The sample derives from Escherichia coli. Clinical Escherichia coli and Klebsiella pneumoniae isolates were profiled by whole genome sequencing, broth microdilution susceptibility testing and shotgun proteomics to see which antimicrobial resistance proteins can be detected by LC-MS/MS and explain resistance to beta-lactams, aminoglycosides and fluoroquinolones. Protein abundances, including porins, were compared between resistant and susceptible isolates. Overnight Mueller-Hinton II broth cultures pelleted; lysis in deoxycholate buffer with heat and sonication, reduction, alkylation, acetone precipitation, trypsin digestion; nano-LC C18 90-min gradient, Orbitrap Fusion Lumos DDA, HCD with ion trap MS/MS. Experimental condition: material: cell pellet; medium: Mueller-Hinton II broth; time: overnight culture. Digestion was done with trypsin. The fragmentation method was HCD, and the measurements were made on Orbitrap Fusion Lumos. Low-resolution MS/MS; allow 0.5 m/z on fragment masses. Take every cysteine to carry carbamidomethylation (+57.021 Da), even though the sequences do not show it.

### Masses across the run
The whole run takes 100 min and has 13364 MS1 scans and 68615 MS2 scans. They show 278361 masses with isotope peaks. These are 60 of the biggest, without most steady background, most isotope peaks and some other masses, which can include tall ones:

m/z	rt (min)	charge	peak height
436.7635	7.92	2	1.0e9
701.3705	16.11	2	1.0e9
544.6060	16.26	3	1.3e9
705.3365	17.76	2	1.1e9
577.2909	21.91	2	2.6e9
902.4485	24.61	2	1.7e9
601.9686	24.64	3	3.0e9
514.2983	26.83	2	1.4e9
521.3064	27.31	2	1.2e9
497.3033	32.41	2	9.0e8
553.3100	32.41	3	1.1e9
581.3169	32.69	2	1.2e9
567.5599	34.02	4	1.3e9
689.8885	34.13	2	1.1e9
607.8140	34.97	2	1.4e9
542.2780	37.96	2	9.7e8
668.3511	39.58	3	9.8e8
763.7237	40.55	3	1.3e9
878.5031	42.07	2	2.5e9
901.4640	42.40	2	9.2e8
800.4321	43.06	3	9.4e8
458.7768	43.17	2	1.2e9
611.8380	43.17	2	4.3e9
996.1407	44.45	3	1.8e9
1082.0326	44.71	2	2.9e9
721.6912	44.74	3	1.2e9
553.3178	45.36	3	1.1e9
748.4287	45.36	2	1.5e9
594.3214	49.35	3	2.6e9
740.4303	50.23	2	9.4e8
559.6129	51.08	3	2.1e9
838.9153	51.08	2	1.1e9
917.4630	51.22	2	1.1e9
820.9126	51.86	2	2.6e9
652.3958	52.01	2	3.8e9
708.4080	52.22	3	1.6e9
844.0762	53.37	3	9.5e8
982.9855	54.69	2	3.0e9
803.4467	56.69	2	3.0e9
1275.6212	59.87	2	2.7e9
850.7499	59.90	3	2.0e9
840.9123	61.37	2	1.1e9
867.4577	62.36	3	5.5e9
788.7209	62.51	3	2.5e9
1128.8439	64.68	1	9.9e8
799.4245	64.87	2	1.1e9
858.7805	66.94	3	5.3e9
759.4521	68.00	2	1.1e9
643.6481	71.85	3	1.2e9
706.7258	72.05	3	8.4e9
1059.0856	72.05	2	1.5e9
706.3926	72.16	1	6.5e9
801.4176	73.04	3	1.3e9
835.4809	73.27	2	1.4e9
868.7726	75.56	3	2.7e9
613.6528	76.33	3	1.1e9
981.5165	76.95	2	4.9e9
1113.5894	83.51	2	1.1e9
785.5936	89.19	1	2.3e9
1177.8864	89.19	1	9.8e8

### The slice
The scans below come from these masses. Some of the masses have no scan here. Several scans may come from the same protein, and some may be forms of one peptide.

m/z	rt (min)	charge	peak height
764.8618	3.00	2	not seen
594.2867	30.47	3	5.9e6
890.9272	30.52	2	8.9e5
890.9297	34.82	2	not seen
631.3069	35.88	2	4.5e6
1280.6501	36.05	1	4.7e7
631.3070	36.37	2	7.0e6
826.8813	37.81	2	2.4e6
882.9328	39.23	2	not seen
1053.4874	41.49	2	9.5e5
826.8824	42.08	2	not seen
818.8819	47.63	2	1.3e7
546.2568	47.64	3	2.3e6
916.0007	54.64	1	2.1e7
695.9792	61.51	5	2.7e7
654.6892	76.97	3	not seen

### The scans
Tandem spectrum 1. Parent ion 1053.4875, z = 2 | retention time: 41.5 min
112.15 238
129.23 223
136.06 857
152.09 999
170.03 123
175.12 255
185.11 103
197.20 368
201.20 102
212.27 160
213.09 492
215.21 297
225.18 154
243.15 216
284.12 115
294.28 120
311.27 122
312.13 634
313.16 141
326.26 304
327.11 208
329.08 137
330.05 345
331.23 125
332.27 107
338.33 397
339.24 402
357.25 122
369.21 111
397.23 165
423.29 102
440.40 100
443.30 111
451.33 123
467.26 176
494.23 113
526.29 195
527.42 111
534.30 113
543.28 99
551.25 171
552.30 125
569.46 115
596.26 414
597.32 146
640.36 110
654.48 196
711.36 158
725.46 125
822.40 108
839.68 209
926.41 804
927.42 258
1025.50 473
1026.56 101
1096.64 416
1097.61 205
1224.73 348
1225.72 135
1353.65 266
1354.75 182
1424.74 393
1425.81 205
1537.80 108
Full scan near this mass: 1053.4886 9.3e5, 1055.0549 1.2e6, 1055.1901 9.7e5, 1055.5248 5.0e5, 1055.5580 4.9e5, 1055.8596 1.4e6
Best hit: EINPDLAEQAVSQDEEYR
Confidence: 0.99
Protein: DNA recombination protein RmuC (rmuC, P0AG72)
Fragment matches: 136.06 = imm(Y), 175.12 = y1, 215.21 = a2, 225.18 = b2-H2O, 243.15 = b2, 329.08 = a3, 338.33 = y2, 339.24 = b3-H2O, 357.25 = b3, 467.26 = y3, 551.25 = b5-H2O, 569.46 = b5, 596.26 = y4, 597.32 = y4 13C, 654.48 = a6, 711.36 = y5, 725.46 = a7, 822.40 = y6-NH3, 926.41 = y7, 927.42 = y7 13C, 1025.50 = y8, 1026.56 = y8 13C, 1096.64 = y9, 1097.61 = y9 13C, 1224.73 = y10, 1225.72 = y10 13C, 1353.65 = y11, 1354.75 = y11 13C, 1424.74 = y12, 1425.81 = y12 13C, 1537.80 = y13

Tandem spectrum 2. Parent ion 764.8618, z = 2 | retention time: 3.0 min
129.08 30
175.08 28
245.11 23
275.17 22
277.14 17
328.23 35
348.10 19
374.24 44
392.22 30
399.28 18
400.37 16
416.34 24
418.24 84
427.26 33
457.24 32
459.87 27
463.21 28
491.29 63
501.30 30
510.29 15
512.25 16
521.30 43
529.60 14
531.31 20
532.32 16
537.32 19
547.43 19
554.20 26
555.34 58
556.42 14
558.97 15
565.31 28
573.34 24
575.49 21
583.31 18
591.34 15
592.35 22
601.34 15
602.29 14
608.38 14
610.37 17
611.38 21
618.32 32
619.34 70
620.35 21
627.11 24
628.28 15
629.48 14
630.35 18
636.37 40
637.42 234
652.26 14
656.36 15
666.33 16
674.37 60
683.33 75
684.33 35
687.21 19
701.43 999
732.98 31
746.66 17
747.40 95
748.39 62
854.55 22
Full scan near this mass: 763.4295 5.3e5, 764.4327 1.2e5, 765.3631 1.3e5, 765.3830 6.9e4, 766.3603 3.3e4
Best hit: M[+15.9949]EAAQQHADDKIR
Confidence: 0.90
Protein: DNA recombination protein RmuC (rmuC, P0AG72)
Fragment matches: 175.08 = y1, 416.34 = y3, 531.31 = y4, 854.55 = y7

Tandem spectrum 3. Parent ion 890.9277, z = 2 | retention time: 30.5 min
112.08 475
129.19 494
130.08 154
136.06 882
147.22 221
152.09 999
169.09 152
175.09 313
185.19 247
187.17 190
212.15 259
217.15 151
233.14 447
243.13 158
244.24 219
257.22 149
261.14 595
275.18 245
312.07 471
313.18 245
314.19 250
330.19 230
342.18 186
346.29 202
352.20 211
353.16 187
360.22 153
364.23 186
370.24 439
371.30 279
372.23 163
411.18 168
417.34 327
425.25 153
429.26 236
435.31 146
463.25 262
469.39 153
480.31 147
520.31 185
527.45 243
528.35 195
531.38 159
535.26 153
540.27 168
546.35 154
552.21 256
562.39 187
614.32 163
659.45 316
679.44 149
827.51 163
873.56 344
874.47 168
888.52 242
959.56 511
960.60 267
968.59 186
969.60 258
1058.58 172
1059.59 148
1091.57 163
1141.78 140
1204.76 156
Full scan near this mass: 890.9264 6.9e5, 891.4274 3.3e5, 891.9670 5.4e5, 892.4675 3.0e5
Best hit: EMVSEM[+15.9949]VANDLEAAKK
Confidence: 0.99
Protein: GDP-mannose 4,6-dehydratase (gmd, P0AC90)
Fragment matches: 129.19 = y1-H2O, 147.22 = y1, 233.14 = a2, 243.13 = b2-H2O, 257.22 = y2-H2O, 261.14 = b2, 275.18 = y2, 342.18 = b3-H2O, 346.29 = y3, 360.22 = b3, 417.34 = y4, 429.26 = b4-H2O, 480.31 = y9++, 546.35 = y5, 659.45 = y6, 888.52 = y8, 959.56 = y9, 960.60 = y9 13C, 1058.58 = y10

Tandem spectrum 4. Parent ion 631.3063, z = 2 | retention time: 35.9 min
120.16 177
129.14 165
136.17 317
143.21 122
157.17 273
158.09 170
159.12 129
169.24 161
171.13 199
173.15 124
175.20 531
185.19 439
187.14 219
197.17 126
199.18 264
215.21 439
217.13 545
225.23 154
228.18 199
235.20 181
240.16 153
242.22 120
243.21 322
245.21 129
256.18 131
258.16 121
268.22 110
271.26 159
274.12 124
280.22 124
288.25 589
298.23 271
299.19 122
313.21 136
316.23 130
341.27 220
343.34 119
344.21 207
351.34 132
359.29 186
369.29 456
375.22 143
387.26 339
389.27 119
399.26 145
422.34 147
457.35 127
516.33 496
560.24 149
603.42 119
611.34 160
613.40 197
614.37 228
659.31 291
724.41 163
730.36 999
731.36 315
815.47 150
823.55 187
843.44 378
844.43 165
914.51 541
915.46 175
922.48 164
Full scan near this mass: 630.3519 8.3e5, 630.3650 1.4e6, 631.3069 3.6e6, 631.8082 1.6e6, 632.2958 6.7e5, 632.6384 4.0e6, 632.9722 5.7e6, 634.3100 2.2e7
Best hit: SHGYDVAIALES
Confidence: 0.99
Protein: GDP-mannose 4,6-dehydratase (gmd, P0AC90)
Fragment matches: 136.17 = imm(Y), 197.17 = a2, 225.23 = b2, 235.20 = y2, 560.24 = b5, 603.42 = y6, 659.31 = b6, 730.36 = b7, 731.36 = b7 13C, 843.44 = b8, 844.43 = b8 13C, 914.51 = b9, 915.46 = b9 13C

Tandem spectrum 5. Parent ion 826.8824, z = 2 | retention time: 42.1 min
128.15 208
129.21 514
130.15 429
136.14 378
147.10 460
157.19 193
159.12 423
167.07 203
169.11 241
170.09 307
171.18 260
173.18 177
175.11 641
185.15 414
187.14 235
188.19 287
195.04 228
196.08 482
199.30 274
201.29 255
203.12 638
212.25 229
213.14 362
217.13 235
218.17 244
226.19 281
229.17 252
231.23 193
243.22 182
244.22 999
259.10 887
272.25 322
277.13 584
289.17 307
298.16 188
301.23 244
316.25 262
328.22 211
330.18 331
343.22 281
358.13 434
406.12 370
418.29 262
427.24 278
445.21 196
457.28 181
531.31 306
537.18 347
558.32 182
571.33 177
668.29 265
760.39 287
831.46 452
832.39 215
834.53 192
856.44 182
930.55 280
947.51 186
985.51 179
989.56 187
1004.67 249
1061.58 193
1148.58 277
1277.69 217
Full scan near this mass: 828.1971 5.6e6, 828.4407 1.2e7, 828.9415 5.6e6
Against scan 3, the neutral mass is about 128.09 Da lighter. Shared peaks include scan 3's y1. Shifted by that mass: scan 3's y3 to 218.17 (y2 here), y4 to 289.17 (y3 here), y5 to 418.29 (y4 here), y6 to 531.31 (y5 here), y8 to 760.39 (y7 here).
Best hit: EM[+15.9949]VSEMVANDLEAAK
Confidence: 0.99
Protein: GDP-mannose 4,6-dehydratase (gmd, P0AC90)
Fragment matches: 147.10 = y1, 218.17 = y2, 259.10 = b2-H2O, 277.13 = b2, 289.17 = y3, 358.13 = b3-H2O, 418.29 = y4, 445.21 = b4-H2O, 531.31 = y5, 760.39 = y7, 831.46 = y8, 832.39 = y8 13C, 930.55 = y9, 1061.58 = y10, 1277.69 = y12

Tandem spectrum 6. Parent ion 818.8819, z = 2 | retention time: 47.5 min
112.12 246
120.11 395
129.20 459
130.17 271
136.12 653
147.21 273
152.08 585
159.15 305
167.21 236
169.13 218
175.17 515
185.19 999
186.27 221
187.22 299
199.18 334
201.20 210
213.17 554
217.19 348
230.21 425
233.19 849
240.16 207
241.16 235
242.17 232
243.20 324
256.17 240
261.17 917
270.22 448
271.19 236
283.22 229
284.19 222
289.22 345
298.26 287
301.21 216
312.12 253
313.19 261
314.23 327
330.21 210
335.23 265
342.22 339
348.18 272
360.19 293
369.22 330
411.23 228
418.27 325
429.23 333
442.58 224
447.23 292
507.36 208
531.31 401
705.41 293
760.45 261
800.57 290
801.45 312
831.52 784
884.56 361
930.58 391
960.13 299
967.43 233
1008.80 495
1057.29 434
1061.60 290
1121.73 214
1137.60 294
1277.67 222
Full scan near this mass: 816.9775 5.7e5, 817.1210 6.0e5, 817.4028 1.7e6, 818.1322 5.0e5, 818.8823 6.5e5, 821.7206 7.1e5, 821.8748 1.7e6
Compared with scan 5, the neutral mass is about 16.00 Da lighter. Recurring here: scan 5's y1, y3, y4, y7, y8, y9, y10 and y12. Shifted by that mass: that scan's b2 to 261.17.
Best hit: EMVSEMVANDLEAAK
Confidence: 0.99
Protein: GDP-mannose 4,6-dehydratase (gmd, P0AC90)
Fragment matches: 129.20 = y1-H2O, 147.21 = y1, 201.20 = y2-NH3, 233.19 = a2, 243.20 = b2-H2O, 261.17 = b2, 289.22 = y3, 342.22 = b3-H2O, 360.19 = b3, 418.27 = y4, 429.23 = b4-H2O, 447.23 = b4, 531.31 = y5 or y10++, 760.45 = y7, 831.52 = y8, 930.58 = y9, 1061.60 = y10, 1277.67 = y12

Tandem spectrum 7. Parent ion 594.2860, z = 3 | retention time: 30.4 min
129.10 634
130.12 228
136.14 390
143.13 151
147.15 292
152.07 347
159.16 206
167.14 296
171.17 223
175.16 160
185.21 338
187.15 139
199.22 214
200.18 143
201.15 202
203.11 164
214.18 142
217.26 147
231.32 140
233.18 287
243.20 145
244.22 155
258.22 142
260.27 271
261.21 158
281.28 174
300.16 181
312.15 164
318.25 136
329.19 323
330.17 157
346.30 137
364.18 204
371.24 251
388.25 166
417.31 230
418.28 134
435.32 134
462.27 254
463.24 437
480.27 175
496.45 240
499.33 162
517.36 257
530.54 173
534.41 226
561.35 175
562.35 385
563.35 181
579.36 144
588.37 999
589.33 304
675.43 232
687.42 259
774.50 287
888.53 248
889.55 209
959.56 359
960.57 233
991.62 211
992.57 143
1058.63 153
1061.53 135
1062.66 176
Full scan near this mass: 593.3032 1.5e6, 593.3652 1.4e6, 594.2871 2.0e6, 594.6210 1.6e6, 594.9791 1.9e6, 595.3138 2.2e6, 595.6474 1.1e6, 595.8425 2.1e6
The same neutral mass as scan 3, in a different charge state and at about the same time. Recurring here: scan 3's y1, y3, y4, y8, y9, y9++ and y10.
Best hit: EMVSEM[+15.9949]VANDLEAAKK
Confidence: 0.98
Protein: GDP-mannose 4,6-dehydratase (gmd, P0AC90)
Fragment matches: 129.10 = y1-H2O, 147.15 = y1, 233.18 = a2, 258.22 = y2-NH3, 346.30 = y3, 417.31 = y4, 480.27 = y9++, 588.37 = parent-H2O+++, 774.50 = y7, 888.53 = y8, 959.56 = y9, 960.57 = y9 13C, 1058.63 = y10

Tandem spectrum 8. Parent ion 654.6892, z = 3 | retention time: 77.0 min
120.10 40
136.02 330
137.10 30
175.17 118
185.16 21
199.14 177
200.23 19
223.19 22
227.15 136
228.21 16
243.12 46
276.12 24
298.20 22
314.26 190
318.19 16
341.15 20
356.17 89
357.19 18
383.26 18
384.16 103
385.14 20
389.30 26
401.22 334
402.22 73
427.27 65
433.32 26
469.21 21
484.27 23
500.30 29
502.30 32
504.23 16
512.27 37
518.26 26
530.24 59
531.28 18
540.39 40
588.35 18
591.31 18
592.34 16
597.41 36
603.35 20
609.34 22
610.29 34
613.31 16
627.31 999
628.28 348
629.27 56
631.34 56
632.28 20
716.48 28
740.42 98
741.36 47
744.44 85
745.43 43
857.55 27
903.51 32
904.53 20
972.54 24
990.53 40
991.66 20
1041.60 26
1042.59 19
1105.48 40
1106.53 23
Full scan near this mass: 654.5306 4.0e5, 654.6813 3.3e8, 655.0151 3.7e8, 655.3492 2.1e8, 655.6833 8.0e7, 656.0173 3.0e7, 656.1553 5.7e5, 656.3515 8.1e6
Best hit: RELIDDYVELISDLIR
Confidence: 0.80
Protein: Transcriptional regulator MntR (mntR, Q8X7U4), if the peptide is right
Fragment matches: 136.02 = imm(Y), 175.17 = y1, 314.26 = b5++, 384.16 = y3-NH3, 385.14 = y3-NH3 13C, 401.22 = y3, 402.22 = y3 13C, 512.27 = b4, 609.34 = b5-H2O, 610.29 = b5-NH3, 627.31 = b5, 628.28 = b5 13C, 716.48 = y6, 903.51 = y15++

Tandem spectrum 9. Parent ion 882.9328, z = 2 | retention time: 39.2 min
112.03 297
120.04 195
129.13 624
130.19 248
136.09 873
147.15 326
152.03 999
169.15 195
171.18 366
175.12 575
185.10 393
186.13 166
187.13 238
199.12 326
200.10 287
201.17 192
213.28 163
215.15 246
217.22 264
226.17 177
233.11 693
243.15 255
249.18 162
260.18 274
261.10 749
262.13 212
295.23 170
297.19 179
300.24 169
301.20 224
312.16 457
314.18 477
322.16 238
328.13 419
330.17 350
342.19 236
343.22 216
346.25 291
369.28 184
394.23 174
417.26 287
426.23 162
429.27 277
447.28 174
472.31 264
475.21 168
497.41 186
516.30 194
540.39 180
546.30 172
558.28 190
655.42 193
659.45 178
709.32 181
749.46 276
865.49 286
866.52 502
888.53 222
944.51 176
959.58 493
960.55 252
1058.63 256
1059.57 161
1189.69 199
Relative to scan 7, the neutral mass is about 15.99 Da lighter. Recurring here: scan 7's y1, y3, y4, y8, y9 and y10.
Best hit: EMVSEMVANDLEAAKK
Confidence: 0.99
Protein: GDP-mannose 4,6-dehydratase (gmd, P0AC90)
Fragment matches: 129.13 = y1-H2O, 147.15 = y1, 233.11 = a2, 243.15 = b2-H2O, 261.10 = b2, 342.19 = b3-H2O, 346.25 = y3, 417.26 = y4, 429.27 = b4-H2O, 447.28 = b4, 546.30 = y5, 558.28 = b5-H2O, 659.45 = y6, 888.53 = y8, 959.58 = y9, 960.55 = y9 13C, 1058.63 = y10, 1059.57 = y10 13C, 1189.69 = y11

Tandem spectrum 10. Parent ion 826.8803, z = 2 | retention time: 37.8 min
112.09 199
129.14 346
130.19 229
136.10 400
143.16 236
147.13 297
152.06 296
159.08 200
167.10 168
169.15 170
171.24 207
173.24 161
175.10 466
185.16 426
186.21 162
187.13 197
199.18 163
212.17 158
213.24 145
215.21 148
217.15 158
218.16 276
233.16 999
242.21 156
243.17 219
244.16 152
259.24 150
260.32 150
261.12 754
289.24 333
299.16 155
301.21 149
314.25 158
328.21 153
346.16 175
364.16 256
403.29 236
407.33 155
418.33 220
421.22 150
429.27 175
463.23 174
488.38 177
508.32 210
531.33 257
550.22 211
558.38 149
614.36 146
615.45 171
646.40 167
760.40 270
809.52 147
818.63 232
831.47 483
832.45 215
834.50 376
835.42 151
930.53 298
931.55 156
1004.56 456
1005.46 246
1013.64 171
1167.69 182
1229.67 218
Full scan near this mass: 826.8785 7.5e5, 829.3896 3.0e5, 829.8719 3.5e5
The same precursor as scan 5, but 4 min earlier. A modification may sit on another residue here, which would move the fragments between the two sites. Recurring here: that scan's y1, y2, y3, y4, y5, y7, y8 and y9.
Best hit: EMVSEM[+15.9949]VANDLEAAK
Confidence: 0.99
Protein: GDP-mannose 4,6-dehydratase (gmd, P0AC90)
Fragment matches: 129.14 = y1-H2O, 147.13 = y1, 218.16 = y2, 233.16 = a2, 243.17 = b2-H2O, 261.12 = b2, 289.24 = y3, 418.33 = y4, 429.27 = b4-H2O, 531.33 = y5, 646.40 = y6, 760.40 = y7, 831.47 = y8, 832.45 = y8 13C, 930.53 = y9, 931.55 = y9 13C

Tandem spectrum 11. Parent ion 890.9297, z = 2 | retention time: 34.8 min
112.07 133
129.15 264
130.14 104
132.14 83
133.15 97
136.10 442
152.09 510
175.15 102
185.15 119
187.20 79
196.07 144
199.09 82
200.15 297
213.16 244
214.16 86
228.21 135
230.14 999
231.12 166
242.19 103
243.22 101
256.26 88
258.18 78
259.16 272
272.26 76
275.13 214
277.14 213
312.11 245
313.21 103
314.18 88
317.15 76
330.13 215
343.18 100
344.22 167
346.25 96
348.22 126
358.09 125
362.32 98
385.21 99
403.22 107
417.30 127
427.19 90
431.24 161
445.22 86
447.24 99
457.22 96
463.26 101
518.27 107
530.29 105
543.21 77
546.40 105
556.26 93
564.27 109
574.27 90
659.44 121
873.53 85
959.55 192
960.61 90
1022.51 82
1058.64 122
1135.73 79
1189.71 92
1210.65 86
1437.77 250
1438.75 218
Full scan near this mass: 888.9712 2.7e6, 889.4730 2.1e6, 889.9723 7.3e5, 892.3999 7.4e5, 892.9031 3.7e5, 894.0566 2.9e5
The same precursor as scan 3, but 4 min later. A modification may sit on another residue here, which would move the fragments between the two sites. Shared peaks include that scan's y2, y3, y4, y5, y6, y9 and y10.
Best hit: EM[+15.9949]VSEMVANDLEAAKK
Confidence: 0.99
Protein: GDP-mannose 4,6-dehydratase (gmd, P0AC90)
Fragment matches: 129.15 = y1-H2O, 258.18 = y2-NH3, 259.16 = b2-H2O, 275.13 = y2, 277.14 = b2, 346.25 = y3, 348.22 = a3, 358.09 = b3-H2O, 417.30 = y4, 445.22 = b4-H2O, 463.26 = b4, 546.40 = y5, 564.27 = a5, 574.27 = b5-H2O, 659.44 = y6, 959.55 = y9, 960.61 = y9 13C, 1058.64 = y10, 1189.71 = y11

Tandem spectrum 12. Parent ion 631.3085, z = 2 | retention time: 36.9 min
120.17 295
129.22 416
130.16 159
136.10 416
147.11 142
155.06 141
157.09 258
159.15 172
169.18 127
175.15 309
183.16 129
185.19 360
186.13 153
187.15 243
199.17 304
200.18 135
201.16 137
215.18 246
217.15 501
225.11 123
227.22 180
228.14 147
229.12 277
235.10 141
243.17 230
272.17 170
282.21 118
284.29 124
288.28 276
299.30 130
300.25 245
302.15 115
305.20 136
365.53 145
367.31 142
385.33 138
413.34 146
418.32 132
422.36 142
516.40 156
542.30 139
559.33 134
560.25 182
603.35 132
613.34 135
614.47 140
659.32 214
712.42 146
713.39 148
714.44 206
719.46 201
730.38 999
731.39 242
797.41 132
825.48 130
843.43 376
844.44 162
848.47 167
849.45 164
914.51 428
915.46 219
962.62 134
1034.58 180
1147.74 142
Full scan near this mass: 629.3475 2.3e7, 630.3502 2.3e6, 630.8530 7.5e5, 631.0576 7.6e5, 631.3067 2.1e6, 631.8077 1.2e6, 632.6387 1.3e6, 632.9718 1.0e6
Same precursor as scan 4. Recurring here: scan 4's b2, b5, b6, b7, b8, b9, y2 and y6.
Best hit: SHGYDVAIALES
Confidence: 0.99
Protein: GDP-mannose 4,6-dehydratase (gmd, P0AC90)
Fragment matches: 136.10 = imm(Y), 217.15 = y2-H2O, 225.11 = b2, 235.10 = y2, 282.21 = b3, 542.30 = b5-H2O, 560.25 = b5, 603.35 = y6, 659.32 = b6, 712.42 = b7-H2O, 730.38 = b7, 731.39 = b7 13C, 825.48 = b8-H2O, 843.43 = b8, 844.44 = b8 13C, 914.51 = b9, 915.46 = b9 13C

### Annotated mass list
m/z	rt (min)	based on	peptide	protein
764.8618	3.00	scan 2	M[+15.9949]EAAQQHADDKIR	rmuC
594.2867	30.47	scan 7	EMVSEM[+15.9949]VANDLEAAKK	gmd
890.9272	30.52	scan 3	EMVSEM[+15.9949]VANDLEAAKK	gmd
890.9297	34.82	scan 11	EM[+15.9949]VSEMVANDLEAAKK	gmd
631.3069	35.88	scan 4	SHGYDVAIALES	gmd
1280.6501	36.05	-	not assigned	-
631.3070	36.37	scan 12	SHGYDVAIALES	gmd
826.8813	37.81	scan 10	EMVSEM[+15.9949]VANDLEAAK	gmd
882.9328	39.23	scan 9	EMVSEMVANDLEAAKK	gmd
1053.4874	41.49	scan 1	EINPDLAEQAVSQDEEYR	rmuC
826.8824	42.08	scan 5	EM[+15.9949]VSEMVANDLEAAK	gmd
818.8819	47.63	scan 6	EMVSEMVANDLEAAK	gmd
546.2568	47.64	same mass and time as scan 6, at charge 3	EMVSEMVANDLEAAK	gmd
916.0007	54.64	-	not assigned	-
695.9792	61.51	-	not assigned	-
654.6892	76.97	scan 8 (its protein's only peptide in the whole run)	RELIDDYVELISDLIR (uncertain)	mntR, if the peptide is right (rests on one peptide)

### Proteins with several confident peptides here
- Scans 1 and 2: 2 peptides of DNA recombination protein RmuC (rmuC, P0AG72). These scans cover residues 90-102 and 434-451 of its 475 residues.
- Scans 3, 4, 5, 6, 7, 9, 10, 11 and 12: 3 peptides of GDP-mannose 4,6-dehydratase (gmd, P0AC90). These scans cover residues 341-356 and 362-373 of its 373 residues.